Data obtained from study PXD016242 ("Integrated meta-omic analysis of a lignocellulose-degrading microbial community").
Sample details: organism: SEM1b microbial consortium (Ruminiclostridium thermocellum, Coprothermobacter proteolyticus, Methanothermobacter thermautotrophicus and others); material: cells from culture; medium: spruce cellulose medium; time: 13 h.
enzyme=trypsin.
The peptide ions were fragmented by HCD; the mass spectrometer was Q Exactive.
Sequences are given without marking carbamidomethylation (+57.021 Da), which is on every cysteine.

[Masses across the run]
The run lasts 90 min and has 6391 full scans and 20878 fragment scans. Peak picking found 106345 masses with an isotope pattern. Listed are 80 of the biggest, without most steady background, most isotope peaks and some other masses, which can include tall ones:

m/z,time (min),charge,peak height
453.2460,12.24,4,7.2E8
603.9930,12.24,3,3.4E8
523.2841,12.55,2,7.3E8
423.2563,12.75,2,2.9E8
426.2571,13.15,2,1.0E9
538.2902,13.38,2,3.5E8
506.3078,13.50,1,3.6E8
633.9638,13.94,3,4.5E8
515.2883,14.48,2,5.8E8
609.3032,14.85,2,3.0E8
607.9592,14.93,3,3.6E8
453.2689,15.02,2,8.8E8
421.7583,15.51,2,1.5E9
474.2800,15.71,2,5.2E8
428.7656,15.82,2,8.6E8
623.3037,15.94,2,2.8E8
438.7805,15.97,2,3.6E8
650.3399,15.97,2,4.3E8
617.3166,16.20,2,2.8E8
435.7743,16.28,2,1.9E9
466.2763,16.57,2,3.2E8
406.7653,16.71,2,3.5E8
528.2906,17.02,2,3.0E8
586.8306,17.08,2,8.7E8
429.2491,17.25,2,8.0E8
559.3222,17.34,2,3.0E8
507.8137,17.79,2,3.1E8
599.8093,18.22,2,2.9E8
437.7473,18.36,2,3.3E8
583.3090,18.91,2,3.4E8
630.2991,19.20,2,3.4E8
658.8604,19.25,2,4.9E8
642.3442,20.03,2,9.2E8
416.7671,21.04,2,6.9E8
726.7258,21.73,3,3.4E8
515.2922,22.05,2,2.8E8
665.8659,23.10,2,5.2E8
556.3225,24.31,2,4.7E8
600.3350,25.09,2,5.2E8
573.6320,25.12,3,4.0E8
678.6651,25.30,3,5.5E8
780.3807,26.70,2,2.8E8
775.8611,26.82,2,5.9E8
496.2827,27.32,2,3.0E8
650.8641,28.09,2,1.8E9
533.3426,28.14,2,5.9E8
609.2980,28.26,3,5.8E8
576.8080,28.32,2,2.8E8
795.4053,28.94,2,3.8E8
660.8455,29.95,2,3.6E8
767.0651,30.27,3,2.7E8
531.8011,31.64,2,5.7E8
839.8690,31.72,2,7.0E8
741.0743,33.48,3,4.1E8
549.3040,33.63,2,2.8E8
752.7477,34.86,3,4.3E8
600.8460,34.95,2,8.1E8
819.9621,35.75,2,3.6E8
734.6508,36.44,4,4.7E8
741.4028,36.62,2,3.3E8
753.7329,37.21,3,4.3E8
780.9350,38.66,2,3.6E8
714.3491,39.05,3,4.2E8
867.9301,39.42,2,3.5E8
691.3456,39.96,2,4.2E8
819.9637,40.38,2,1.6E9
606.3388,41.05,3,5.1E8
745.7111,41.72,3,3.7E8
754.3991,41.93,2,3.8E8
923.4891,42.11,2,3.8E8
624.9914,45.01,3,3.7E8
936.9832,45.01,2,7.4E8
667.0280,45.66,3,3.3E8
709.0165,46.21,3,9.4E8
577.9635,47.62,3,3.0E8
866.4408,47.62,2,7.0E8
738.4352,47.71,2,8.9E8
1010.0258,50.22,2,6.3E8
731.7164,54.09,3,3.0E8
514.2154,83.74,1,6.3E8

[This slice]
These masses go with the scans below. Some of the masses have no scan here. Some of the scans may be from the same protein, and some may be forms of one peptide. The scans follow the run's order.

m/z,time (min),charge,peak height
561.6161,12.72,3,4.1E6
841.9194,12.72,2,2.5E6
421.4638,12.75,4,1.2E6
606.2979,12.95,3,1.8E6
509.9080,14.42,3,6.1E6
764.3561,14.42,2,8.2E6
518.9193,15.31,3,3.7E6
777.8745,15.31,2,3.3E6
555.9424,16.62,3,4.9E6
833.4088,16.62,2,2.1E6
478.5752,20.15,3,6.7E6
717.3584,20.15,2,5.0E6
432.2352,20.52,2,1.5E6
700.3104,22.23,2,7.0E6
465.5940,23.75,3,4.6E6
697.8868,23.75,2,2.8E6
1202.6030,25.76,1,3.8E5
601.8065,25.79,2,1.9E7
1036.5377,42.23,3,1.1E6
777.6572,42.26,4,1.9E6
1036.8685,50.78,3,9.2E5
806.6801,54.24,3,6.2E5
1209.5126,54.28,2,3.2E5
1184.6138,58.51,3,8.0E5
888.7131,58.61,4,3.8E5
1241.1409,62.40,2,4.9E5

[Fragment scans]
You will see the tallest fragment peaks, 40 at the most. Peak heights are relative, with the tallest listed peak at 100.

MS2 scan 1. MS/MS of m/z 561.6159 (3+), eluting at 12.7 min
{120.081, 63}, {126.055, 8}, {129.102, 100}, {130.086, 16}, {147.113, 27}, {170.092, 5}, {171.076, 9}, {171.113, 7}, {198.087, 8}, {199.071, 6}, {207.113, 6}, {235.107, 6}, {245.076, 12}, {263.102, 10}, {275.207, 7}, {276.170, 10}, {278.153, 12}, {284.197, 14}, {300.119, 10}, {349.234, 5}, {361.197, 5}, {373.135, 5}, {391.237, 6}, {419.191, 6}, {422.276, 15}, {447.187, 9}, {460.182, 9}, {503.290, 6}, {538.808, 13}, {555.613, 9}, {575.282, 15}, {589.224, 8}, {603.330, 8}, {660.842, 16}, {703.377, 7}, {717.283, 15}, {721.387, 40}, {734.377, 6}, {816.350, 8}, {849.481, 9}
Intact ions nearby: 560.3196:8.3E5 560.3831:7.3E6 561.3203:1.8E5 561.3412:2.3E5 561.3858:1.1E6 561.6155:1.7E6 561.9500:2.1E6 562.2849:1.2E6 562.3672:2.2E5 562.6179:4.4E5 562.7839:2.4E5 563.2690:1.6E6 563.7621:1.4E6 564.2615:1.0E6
What each peak is:
147.113  y1
275.207  y2
422.276  y3
721.387  y6
361.197  y6 2+
849.481  y7
503.290  y9 2+
538.808  y10 2+
603.330  y11 2+
660.842  y12 2+
734.377  y13 2+
129.102  y1-H2O
130.086  y1-NH3
703.377  y6-H2O
198.087  b2-H2O
199.071  b2-NH3
460.182  b4-H2O
589.224  b5-H2O
717.283  b7-H2O
816.350  b8-H2O
555.613  precursor-H2O 3+
207.113  internal SF-CO
235.107  internal SF
245.076  internal DE
263.102  internal FD
276.170  internal FK
300.119  internal PSD
373.135  internal DEAG
447.187  internal PSDF
575.282  internal PSDFK
120.081  imm F
Potential peptides:
1. QSFDEAGVKPSDFKK (confidence 99%)

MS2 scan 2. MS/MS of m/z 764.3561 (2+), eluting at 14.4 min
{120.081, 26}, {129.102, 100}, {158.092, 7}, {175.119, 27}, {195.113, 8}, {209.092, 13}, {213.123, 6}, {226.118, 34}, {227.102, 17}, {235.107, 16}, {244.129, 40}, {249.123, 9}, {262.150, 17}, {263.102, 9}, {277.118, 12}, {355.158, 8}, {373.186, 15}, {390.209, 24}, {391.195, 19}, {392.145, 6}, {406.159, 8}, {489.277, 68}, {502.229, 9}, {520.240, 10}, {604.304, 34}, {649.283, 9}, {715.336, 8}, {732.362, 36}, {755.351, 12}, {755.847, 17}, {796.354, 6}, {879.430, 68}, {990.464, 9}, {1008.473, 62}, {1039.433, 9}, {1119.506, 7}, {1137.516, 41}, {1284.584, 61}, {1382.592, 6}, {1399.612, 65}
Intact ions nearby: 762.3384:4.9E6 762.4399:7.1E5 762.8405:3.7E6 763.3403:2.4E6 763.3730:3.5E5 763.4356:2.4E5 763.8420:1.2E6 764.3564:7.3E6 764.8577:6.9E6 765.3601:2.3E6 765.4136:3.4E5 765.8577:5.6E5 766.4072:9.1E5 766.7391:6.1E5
What each peak is:
175.119  y1
262.150  y2
390.209  y3
489.277  y4
604.304  y5
732.362  y6
879.430  y7
1008.473  y8
1137.516  y9
1284.584  y10
1399.612  y11
244.129  b2
391.195  b3
520.240  b4
649.283  b5
796.354  b6
1039.433  b8
158.092  y1-NH3
715.336  y6-NH3
990.464  y8-H2O
1119.506  y9-H2O
1382.592  y11-NH3
226.118  b2-H2O
227.102  b2-NH3
373.186  b3-H2O
502.229  b4-H2O
755.351  precursor-H2O 2+
755.847  precursor-NH3 2+
235.107  internal DF-CO
249.123  internal FE-CO
263.102  internal DF
277.118  internal FE
392.145  internal DFE
406.159  internal FEE
120.081  imm F
Potential peptides:
1. KDFEEFQDVQSR (confidence 99%)

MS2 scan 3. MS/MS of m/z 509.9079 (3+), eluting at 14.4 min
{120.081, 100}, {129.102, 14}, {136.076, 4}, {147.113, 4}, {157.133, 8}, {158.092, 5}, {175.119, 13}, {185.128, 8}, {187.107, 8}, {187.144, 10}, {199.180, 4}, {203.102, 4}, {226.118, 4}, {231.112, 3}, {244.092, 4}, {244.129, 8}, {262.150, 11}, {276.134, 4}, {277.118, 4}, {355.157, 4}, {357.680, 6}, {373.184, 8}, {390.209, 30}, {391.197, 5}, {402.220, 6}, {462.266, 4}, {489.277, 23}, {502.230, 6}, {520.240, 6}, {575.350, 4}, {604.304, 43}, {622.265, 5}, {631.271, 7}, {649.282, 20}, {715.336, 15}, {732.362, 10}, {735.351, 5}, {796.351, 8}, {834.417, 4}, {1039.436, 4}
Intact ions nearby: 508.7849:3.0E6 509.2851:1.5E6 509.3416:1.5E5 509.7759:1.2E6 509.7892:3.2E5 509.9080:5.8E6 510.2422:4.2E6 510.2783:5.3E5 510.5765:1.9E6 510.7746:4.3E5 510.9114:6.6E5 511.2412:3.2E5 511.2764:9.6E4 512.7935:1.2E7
Same neutral mass as scan 2, at another charge and at about the same time. The peaks in common include that scan's b6, b8, y1, y2, y3, y4, y5 and y6.
What each peak is:
175.119  y1
262.150  y2
390.209  y3
489.277  y4
604.304  y5
732.362  y6
244.129  b2
391.197  b3
520.240  b4
649.282  b5
796.351  b6
1039.436  b8
158.092  y1-NH3
715.336  y6-NH3
357.680  y6-H2O 2+
226.118  b2-H2O
373.184  b3-H2O
502.230  b4-H2O
631.271  b5-H2O
244.092  internal QD
276.134  internal FQ
277.118  internal FE
120.081  imm F
Potential peptides:
1. KDFEEFQDVQSR (confidence 99%)

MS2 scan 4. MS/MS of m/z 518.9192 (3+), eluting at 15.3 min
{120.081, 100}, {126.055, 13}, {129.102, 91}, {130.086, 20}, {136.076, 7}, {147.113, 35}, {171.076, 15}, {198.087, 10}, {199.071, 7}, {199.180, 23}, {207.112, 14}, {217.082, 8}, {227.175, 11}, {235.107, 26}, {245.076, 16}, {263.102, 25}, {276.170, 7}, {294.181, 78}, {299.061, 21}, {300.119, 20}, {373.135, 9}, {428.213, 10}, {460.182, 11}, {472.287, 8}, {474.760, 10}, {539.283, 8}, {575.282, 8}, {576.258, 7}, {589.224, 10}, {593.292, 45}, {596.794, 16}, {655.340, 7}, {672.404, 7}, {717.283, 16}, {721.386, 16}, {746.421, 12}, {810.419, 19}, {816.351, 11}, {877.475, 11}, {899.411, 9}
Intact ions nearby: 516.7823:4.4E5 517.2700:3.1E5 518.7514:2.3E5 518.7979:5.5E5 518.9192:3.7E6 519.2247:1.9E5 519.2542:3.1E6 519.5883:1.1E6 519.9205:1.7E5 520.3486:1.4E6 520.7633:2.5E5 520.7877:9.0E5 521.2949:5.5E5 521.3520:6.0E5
Against scan 1, the neutral mass is about 128.09 Da lighter. Recurring here: that scan's y1. Shifted by that mass, divided by the ion's charge: scan 1's y3 to 294.181 (y2 here), y6 to 593.292 (y5 here), y7 to 721.386 (y6 here), y10 2+ to 474.760 (y9 2+ here), y11 2+ to 539.283 (y10 2+ here).
What each peak is:
147.113  y1
294.181  y2
593.292  y5
721.386  y6
877.475  y8
474.760  y9 2+
539.283  y10 2+
596.794  y11 2+
129.102  y1-H2O
130.086  y1-NH3
276.170  y2-H2O
575.282  y5-H2O
198.087  b2-H2O
199.071  b2-NH3
460.182  b4-H2O
589.224  b5-H2O
717.283  b7-H2O
816.351  b8-H2O
207.112  internal SF-CO
217.082  internal DE-CO
235.107  internal SF
245.076  internal DE
263.102  internal FD
300.119  internal PSD
373.135  internal DEAG
428.213  internal KPSD
120.081  imm F
Potential peptides:
1. QSFDEAGVKPSDFK (confidence 99%)

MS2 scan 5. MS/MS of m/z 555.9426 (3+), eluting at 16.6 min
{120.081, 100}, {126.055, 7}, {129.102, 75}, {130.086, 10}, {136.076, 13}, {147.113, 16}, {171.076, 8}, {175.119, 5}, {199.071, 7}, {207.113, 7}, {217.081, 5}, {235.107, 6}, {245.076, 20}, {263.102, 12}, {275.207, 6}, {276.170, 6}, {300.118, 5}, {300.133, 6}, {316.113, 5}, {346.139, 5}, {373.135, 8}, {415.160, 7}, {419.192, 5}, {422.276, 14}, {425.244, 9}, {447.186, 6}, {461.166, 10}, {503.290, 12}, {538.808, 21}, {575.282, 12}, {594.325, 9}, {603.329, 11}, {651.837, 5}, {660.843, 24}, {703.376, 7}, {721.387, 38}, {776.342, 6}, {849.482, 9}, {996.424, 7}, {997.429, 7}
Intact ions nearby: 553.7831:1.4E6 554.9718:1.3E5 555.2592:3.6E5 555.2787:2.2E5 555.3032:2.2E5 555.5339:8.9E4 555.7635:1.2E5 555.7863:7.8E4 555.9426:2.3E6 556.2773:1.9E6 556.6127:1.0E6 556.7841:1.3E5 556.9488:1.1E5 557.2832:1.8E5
Compared with scan 1, the neutral mass is about 17.02 Da lighter. Shared peaks include that scan's y2, y3, y6, y7, y9 2+, y10 2+, y11 2+ and y12 2+.
What each peak is:
147.113  y1
275.207  y2
422.276  y3
721.387  y6
849.482  y7
425.244  y7 2+
503.290  y9 2+
538.808  y10 2+
603.329  y11 2+
660.843  y12 2+
199.071  b2
346.139  b3
461.166  b4
129.102  y1-H2O
130.086  y1-NH3
703.376  y6-H2O
594.325  y11-H2O 2+
651.837  y12-H2O 2+
171.076  a2
207.113  internal SF-CO
217.081  internal DE-CO
235.107  internal SF
245.076  internal DE
263.102  internal FD
276.170  internal FK
300.118  internal PSD
316.113  internal DEA
373.135  internal DEAG
447.186  internal PSDF
575.282  internal PSDFK
120.081  imm F
Potential peptides:
1. [-17.0265]-QSFDEAGVKPSDFKK (confidence 99%)

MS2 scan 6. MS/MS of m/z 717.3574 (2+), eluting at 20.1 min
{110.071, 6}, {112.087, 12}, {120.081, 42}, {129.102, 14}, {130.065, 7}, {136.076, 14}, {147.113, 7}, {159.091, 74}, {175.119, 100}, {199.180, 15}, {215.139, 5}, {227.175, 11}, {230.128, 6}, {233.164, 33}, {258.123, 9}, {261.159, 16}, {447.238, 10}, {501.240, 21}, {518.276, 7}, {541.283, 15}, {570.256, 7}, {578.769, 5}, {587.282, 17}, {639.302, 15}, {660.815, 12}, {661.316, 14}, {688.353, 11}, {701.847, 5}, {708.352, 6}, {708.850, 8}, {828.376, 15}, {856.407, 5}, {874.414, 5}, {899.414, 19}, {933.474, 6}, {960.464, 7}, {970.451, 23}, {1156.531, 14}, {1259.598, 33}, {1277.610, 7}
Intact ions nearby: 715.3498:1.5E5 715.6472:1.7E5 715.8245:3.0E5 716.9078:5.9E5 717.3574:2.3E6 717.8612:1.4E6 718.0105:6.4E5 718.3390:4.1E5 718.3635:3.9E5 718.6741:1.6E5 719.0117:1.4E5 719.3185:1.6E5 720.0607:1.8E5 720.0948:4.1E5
What each peak is:
175.119  y1
501.240  y4
587.282  y10 2+
660.815  y11 2+
261.159  b2
447.238  b3
518.276  b4
933.474  b8
1259.598  b11
828.376  y7-NH3
899.414  y8-NH3
970.451  y9-NH3
1156.531  y10-NH3
578.769  y10-NH3 2+
233.164  a2
708.352  precursor-H2O 2+
708.850  precursor-NH3 2+
230.128  internal WA-CO
258.123  internal WA
112.087  imm R-NH3
120.081  imm F
159.091  imm W
661.316  y11 2+ M+1
Potential peptides:
1. LFWAAGMRPNDR (confidence 99%)

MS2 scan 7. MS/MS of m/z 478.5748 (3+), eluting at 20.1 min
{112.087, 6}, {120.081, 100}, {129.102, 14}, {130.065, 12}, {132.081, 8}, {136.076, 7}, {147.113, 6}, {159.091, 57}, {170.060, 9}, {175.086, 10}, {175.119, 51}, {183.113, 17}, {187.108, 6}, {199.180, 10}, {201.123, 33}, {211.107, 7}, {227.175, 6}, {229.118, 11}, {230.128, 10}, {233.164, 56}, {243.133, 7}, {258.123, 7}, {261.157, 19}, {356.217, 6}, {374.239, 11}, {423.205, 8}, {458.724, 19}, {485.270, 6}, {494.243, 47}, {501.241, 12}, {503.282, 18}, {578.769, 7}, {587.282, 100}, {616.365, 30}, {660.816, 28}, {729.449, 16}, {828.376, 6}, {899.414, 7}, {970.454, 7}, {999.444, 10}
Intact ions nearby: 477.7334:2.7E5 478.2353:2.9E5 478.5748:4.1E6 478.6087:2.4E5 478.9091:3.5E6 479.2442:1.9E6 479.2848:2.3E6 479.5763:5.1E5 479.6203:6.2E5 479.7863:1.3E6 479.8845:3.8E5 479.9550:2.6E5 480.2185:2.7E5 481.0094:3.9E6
The same neutral mass as scan 6, at another charge and at about the same time. Recurring here: that scan's b2, y1, y4, y10 2+ and y11 2+.
What each peak is:
175.119  y1
501.241  y4
423.205  y7 2+
458.724  y8 2+
494.243  y9 2+
587.282  y10 2+
660.816  y11 2+
261.157  b2
828.376  y7-NH3
899.414  y8-NH3
970.454  y9-NH3
578.769  y10-NH3 2+
233.164  a2
230.128  internal WA-CO
258.123  internal WA
112.087  imm R-NH3
120.081  imm F
159.091  imm W
Potential peptides:
1. LFWAAGMRPNDR (confidence 99%)

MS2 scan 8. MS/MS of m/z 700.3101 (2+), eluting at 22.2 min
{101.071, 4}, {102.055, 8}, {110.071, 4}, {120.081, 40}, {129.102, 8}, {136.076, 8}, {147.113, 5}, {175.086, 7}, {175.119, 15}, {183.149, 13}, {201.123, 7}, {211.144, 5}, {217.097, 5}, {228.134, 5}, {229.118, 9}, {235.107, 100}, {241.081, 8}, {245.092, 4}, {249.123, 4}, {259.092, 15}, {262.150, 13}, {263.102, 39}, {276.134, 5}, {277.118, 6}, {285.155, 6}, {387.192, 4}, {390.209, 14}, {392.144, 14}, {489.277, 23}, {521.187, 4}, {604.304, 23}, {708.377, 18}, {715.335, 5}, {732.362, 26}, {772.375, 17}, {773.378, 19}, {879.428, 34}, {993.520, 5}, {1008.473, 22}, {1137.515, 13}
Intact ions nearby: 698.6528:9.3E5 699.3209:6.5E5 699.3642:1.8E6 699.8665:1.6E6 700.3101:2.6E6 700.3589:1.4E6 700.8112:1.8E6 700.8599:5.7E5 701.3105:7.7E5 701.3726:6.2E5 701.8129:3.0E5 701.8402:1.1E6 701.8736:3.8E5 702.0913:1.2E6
Against scan 2, this peptide measures about 128.09 Da lighter. The peaks in common include scan 2's y2, y3, y4, y5, y6, y7, y8 and y9. Shifted by that mass: scan 2's b3 to 263.102 (b2 here), b4 to 392.144 (b3 here), b5 to 521.187 (b4 here).
What each peak is:
175.119  y1
262.150  y2
390.209  y3
489.277  y4
604.304  y5
732.362  y6
879.428  y7
1008.473  y8
1137.515  y9
263.102  b2
392.144  b3
521.187  b4
715.335  y6-NH3
245.092  b2-H2O
235.107  a2
228.134  internal VQ
241.081  internal EE-H2O
249.123  internal FE-CO
259.092  internal EE
276.134  internal FQ
277.118  internal FE
101.071  imm Q
102.055  imm E
120.081  imm F
Potential peptides:
1. DFEEFQDVQSR (confidence 99%)

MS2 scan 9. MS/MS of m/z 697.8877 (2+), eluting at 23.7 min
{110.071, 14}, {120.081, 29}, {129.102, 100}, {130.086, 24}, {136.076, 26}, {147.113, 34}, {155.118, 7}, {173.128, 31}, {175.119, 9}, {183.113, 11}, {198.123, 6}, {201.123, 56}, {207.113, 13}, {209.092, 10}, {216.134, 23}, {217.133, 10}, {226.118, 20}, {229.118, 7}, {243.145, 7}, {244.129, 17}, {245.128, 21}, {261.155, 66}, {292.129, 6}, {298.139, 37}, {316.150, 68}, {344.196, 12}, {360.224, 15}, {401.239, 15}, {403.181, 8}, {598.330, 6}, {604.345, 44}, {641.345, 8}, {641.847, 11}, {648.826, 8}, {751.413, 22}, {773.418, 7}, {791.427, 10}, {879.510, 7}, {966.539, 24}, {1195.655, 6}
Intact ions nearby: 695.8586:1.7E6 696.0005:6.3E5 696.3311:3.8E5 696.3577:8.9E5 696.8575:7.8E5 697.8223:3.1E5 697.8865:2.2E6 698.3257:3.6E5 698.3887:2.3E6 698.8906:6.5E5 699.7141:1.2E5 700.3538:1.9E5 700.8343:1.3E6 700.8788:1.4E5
What each peak is:
147.113  y1
261.155  y2
360.224  y3
604.345  y5
751.413  y6
879.510  y7
966.539  y8
641.345  y11 2+
201.123  b2
316.150  b3
791.427  b7
129.102  y1-H2O
130.086  y1-NH3
243.145  y2-H2O
244.129  y2-NH3
183.113  b2-H2O
298.139  b3-H2O
773.418  b7-H2O
173.128  a2
198.123  internal SK-H2O
216.134  internal SK
217.133  internal FP-CO
229.118  internal DI
245.128  internal FP
344.196  internal PFV
403.181  internal SDIS
120.081  imm F
641.847  y11 2+ M+1
Potential peptides:
1. LSDISKFPFVNK (confidence 99%)

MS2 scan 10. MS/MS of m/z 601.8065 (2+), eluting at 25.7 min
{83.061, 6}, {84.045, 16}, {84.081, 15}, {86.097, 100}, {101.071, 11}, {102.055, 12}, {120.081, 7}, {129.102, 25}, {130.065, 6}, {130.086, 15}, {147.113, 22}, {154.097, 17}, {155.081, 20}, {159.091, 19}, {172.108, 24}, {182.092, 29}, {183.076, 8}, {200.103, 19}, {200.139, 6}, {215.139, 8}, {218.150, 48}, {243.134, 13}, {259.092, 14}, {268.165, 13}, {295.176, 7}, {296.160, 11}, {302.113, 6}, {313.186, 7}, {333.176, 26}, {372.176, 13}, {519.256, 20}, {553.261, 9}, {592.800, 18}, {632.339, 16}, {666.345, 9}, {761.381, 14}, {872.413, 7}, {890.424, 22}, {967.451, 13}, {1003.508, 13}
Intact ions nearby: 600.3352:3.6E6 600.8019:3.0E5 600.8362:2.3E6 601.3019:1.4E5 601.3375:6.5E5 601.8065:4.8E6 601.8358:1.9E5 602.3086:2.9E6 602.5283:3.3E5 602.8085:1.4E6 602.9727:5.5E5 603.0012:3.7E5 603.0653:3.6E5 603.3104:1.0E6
What each peak is:
147.113  y1
218.150  y2
333.176  y3
519.256  y4
632.339  y5
761.381  y6
890.424  y7
1003.508  y8
200.103  b2
313.186  b3
129.102  y1-H2O
130.086  y1-NH3
200.139  y2-H2O
872.413  y7-H2O
182.092  b2-H2O
183.076  b2-NH3
295.176  b3-H2O
296.160  b3-NH3
553.261  b5-H2O
666.345  b6-H2O
967.451  b8-H2O
101.071  a1
172.108  a2
592.800  precursor-H2O 2+
215.139  internal IE-CO
243.134  internal IE
259.092  internal EE
302.113  internal WD
372.176  internal IEE
84.045  imm E-H2O
84.081  imm K-NH3
86.097  imm L/I
102.055  imm E
159.091  imm W
Potential peptides:
1. QAIEELWDAK (confidence 99%)

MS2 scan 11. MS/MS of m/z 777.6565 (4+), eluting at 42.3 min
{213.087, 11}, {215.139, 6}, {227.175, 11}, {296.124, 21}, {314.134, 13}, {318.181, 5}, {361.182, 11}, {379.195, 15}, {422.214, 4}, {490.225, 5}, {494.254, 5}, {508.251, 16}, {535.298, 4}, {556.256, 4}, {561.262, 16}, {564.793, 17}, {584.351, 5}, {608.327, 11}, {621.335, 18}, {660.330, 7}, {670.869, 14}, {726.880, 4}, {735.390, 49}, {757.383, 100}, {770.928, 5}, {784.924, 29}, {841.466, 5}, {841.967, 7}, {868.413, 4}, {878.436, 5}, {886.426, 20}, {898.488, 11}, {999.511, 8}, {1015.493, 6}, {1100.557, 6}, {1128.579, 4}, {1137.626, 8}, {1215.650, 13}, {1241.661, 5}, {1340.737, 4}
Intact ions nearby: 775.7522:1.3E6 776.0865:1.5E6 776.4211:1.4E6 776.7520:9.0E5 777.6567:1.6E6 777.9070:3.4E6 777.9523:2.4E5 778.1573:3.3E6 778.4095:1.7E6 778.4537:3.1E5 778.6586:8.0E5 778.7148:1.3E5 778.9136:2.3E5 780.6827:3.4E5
What each peak is:
361.182  y3
490.225  y4
561.262  y5
660.330  y6
757.383  y7
379.195  y7 2+
886.426  y8
999.511  y9
1100.557  y10
422.214  b4
535.298  b5
878.436  b8
1015.493  b9
508.251  b9 2+
1128.579  b10
564.793  b10 2+
1241.661  b11
621.335  b11 2+
1340.737  b12
670.869  b12 2+
735.390  b13 2+
784.924  b14 2+
841.466  b15 2+
898.488  b16 2+
868.413  y8-H2O
726.880  b13-NH3 2+
213.087  internal PD
215.139  internal TL
227.175  internal IL
296.124  internal PDT-H2O
314.134  internal PDT
556.256  internal PDTLE
841.967  b15 2+ M+1
Potential peptides:
1. NGLHLVEDHILVEVINPDTLEPVAEGER (confidence 99%)

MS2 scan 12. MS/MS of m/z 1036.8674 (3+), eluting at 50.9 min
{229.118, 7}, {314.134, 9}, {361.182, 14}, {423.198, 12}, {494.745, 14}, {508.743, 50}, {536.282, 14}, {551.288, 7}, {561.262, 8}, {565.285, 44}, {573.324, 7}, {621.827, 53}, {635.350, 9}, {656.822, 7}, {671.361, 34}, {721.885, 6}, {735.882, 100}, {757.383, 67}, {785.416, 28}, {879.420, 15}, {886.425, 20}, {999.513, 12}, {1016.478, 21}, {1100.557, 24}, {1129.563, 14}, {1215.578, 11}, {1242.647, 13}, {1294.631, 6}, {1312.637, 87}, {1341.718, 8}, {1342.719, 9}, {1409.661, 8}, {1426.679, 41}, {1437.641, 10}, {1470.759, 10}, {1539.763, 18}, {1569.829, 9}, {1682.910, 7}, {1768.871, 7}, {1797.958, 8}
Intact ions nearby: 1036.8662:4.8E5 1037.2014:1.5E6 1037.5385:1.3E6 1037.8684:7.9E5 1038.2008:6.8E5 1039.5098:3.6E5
Relative to scan 11, the neutral mass is about 0.98 Da heavier. Recurring here: scan 11's y3, y5, y7, y8, y9 and y10. Moved by the same mass, divided by the ion's charge: scan 11's b4 to 423.198, b5 to 536.282, b8 to 879.420, b9 to 1016.478, b9 2+ to 508.743.
What each peak is:
361.182  y3
561.262  y5
757.383  y7
886.425  y8
999.513  y9
1100.557  y10
1215.578  y11
1312.637  y12
656.822  y12 2+
1426.679  y13
1539.763  y14
423.198  b4
536.282  b5
635.350  b6
879.420  b8
1016.478  b9
508.743  b9 2+
1129.563  b10
565.285  b10 2+
1242.647  b11
621.827  b11 2+
1341.718  b12
671.361  b12 2+
1470.759  b13
735.882  b13 2+
1569.829  b14
785.416  b14 2+
1682.910  b15
1294.631  y12-H2O
1409.661  y13-NH3
229.118  internal VE
314.134  internal PDT
1342.719  b12 M+1
Potential peptides:
1. N[+0.9840]GLHLVEDHILVEVINPDTLEPVAEGER (confidence 80%)

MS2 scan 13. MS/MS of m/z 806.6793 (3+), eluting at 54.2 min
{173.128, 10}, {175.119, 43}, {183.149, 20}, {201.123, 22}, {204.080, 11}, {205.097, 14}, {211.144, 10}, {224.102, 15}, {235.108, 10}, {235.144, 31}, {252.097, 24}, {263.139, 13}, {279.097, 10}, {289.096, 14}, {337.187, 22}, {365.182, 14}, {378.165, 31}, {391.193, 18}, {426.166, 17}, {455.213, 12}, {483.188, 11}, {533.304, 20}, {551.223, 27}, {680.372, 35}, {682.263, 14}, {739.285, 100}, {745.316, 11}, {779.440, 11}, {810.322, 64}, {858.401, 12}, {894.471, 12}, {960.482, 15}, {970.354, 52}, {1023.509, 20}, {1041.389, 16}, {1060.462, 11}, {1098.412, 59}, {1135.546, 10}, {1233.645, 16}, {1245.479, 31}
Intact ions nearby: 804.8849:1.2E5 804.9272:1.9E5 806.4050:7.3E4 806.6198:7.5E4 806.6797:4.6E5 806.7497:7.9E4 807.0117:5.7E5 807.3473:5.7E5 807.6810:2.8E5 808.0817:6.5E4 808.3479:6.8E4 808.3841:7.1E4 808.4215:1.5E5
What each peak is:
175.119  y1
391.193  y3
551.223  y4
682.263  y5
739.285  y6
810.322  y7
970.354  y8
1041.389  y9
1098.412  y10
1245.479  y11
263.139  b2
378.165  b3
745.316  b6
858.401  b7
1060.462  b9
235.144  a2
173.128  internal IS-CO
201.123  internal IS
205.097  internal FG
279.097  internal YD
289.096  internal GAC
426.166  internal YDF
483.188  internal DFYG
Potential peptides:
1. VYDFYGISDIFGACAGMCSER (confidence 99%)

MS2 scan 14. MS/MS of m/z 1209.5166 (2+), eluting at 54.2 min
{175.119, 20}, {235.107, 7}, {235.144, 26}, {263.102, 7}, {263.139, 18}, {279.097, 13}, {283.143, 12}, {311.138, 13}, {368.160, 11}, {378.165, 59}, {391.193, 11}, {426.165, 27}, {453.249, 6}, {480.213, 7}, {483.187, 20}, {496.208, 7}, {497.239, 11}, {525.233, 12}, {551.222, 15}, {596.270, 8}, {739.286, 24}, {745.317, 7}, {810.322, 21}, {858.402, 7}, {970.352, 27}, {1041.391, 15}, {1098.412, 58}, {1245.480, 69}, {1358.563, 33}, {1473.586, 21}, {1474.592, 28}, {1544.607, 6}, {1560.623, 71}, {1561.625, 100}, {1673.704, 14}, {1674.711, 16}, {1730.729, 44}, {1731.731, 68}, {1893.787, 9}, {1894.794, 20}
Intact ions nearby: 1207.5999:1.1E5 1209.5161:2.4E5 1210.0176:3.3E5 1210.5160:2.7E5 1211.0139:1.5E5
The same neutral mass as scan 13, in a different charge state and at about the same time. Shared peaks include scan 13's y3, y4, y6, y7, y8, y9, y10 and y11.
What each peak is:
175.119  y1
391.193  y3
551.222  y4
739.286  y6
810.322  y7
970.352  y8
1041.391  y9
1098.412  y10
1245.480  y11
1358.563  y12
1473.586  y13
1560.623  y14
1673.704  y15
1730.729  y16
1893.787  y17
263.139  b2
378.165  b3
525.233  b4
745.317  b6
858.402  b7
235.144  a2
497.239  a4
235.107  internal DF-CO
263.102  internal DF
279.097  internal YD
283.143  internal FY-CO
311.138  internal FY
368.160  internal FYG
426.165  internal YDF
483.187  internal DFYG
1474.592  y13 M+1
1561.625  y14 M+1
1674.711  y15 M+1
1731.731  y16 M+1
Potential peptides:
1. VYDFYGISDIFGACAGMCSER (confidence 99%)

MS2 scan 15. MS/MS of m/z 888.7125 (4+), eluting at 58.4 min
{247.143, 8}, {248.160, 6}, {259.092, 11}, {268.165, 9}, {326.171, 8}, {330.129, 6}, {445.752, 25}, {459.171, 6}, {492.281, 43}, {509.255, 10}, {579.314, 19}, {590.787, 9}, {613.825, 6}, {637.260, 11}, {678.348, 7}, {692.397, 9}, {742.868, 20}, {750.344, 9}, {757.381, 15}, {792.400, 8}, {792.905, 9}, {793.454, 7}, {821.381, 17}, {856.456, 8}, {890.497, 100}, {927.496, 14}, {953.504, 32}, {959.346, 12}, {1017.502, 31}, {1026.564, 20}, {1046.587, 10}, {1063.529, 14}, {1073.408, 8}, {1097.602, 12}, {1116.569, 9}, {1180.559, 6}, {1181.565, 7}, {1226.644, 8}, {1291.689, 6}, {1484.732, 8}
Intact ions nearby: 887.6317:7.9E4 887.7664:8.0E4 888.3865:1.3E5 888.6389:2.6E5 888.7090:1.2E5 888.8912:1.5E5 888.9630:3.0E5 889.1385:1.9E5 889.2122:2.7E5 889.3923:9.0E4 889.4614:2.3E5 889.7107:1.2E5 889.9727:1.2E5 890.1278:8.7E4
What each peak is:
248.160  y2
492.281  y4
579.314  y5
692.397  y6
890.497  y8
445.752  y8 2+
1046.587  y10
1291.689  y13
856.456  b8
927.496  b9
1026.564  b10
1097.602  b11
1226.644  b12
613.825  b12 2+
678.348  b13 2+
1484.732  b14
742.868  b14 2+
792.400  b15 2+
247.143  internal VF
259.092  internal EE
330.129  internal AEE
459.171  internal AEEE
792.905  b15 2+ M+1
Potential peptides:
1. KPLLGDMTAVAEEEVVFVSASSGSTGVPTLSPFTK (confidence 90%)

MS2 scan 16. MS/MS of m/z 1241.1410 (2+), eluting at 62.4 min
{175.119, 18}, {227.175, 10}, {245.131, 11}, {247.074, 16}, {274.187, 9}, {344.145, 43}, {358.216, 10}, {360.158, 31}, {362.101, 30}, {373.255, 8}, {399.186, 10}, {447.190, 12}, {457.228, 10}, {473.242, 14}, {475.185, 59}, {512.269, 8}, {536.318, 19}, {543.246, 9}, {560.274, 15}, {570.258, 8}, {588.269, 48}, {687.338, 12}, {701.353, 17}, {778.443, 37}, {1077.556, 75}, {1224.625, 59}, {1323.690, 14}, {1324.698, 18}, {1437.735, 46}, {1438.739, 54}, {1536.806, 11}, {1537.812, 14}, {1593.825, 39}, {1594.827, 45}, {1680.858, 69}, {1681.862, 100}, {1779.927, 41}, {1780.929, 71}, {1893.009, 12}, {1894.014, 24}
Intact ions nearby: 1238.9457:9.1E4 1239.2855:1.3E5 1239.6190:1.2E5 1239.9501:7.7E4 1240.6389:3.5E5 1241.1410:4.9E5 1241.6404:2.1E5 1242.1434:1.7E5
What each peak is:
175.119  y1
274.187  y2
373.255  y3
536.318  y4
778.443  y6
1077.556  y9
1224.625  y10
1323.690  y11
1437.735  y12
1536.806  y13
1593.825  y14
1680.858  y15
1779.927  y16
1893.009  y17
344.145  b3
475.185  b4
588.269  b5
701.353  b6
570.258  b5-H2O
447.190  a4
560.274  a5
227.175  internal LI
245.131  internal ML
247.074  internal DM
358.216  internal MLI
360.158  internal DML
362.101  internal DDM
473.242  internal DMLI
1324.698  y11 M+1
1438.739  y12 M+1
1537.812  y13 M+1
1594.827  y14 M+1
1681.862  y15 M+1
1780.929  y16 M+1
1894.014  y17 M+1
Potential peptides:
1. LDDMLIVSGVNVFPSDIEYVVR at M+1 (confidence 99%)

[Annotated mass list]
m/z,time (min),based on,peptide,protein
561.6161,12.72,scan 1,QSFDEAGVKPSDFKK,Phenylacetate--CoA ligase (A3DJ62)
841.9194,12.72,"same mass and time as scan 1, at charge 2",QSFDEAGVKPSDFKK,Phenylacetate--CoA ligase (A3DJ62)
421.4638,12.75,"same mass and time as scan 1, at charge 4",QSFDEAGVKPSDFKK,Phenylacetate--CoA ligase (A3DJ62)
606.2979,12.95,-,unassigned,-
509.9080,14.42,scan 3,KDFEEFQDVQSR,Phenylacetate--CoA ligase (A3DJ62)
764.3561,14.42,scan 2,KDFEEFQDVQSR,Phenylacetate--CoA ligase (A3DJ62)
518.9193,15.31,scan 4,QSFDEAGVKPSDFK,Phenylacetate--CoA ligase (A3DJ62)
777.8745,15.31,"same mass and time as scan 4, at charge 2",QSFDEAGVKPSDFK,Phenylacetate--CoA ligase (A3DJ62)
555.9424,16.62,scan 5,[-17.0265]-QSFDEAGVKPSDFKK,Phenylacetate--CoA ligase (A3DJ62)
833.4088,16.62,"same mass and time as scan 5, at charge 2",[-17.0265]-QSFDEAGVKPSDFKK,Phenylacetate--CoA ligase (A3DJ62)
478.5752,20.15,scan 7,LFWAAGMRPNDR,Phenylacetate--CoA ligase (A3DJ62)
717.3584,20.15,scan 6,LFWAAGMRPNDR,Phenylacetate--CoA ligase (A3DJ62)
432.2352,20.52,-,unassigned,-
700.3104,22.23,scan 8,DFEEFQDVQSR,Phenylacetate--CoA ligase (A3DJ62)
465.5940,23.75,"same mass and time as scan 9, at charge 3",LSDISKFPFVNK,Phenylacetate--CoA ligase (A3DJ62)
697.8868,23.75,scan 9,LSDISKFPFVNK,Phenylacetate--CoA ligase (A3DJ62)
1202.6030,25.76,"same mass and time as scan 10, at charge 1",QAIEELWDAK,Phenylacetate--CoA ligase (A3DJ62)
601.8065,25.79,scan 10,QAIEELWDAK,Phenylacetate--CoA ligase (A3DJ62)
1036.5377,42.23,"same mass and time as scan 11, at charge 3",NGLHLVEDHILVEVINPDTLEPVAEGER,Phenylacetate--CoA ligase (A3DJ62)
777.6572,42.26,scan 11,NGLHLVEDHILVEVINPDTLEPVAEGER,Phenylacetate--CoA ligase (A3DJ62)
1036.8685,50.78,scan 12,N[+0.9840]GLHLVEDHILVEVINPDTLEPVAEGER (uncertain),"Phenylacetate--CoA ligase (A3DJ62), if the peptide is right"
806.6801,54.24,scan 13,VYDFYGISDIFGACAGMCSER,Phenylacetate--CoA ligase (A3DJ62)
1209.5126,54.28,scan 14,VYDFYGISDIFGACAGMCSER,Phenylacetate--CoA ligase (A3DJ62)
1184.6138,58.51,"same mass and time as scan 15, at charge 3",KPLLGDMTAVAEEEVVFVSASSGSTGVPTLSPFTK,Phenylacetate--CoA ligase (A3DJ62)
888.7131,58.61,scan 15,KPLLGDMTAVAEEEVVFVSASSGSTGVPTLSPFTK,Phenylacetate--CoA ligase (A3DJ62)
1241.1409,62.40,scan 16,LDDMLIVSGVNVFPSDIEYVVR at M+1,Phenylacetate--CoA ligase (A3DJ62)

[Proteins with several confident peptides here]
- Scans 1, 2, 3, 4, 5, 6, 7, 8, 9, 10, 11, 13, 14, 15 and 16: 11 peptides of Phenylacetate--CoA ligase (Cthe_2792, A3DJ62, Acetivibrio thermocellus). These scans cover residues 43-69, 79-137, 231-289 and 335-356 of its 440 residues. Scan 12 may belong here too.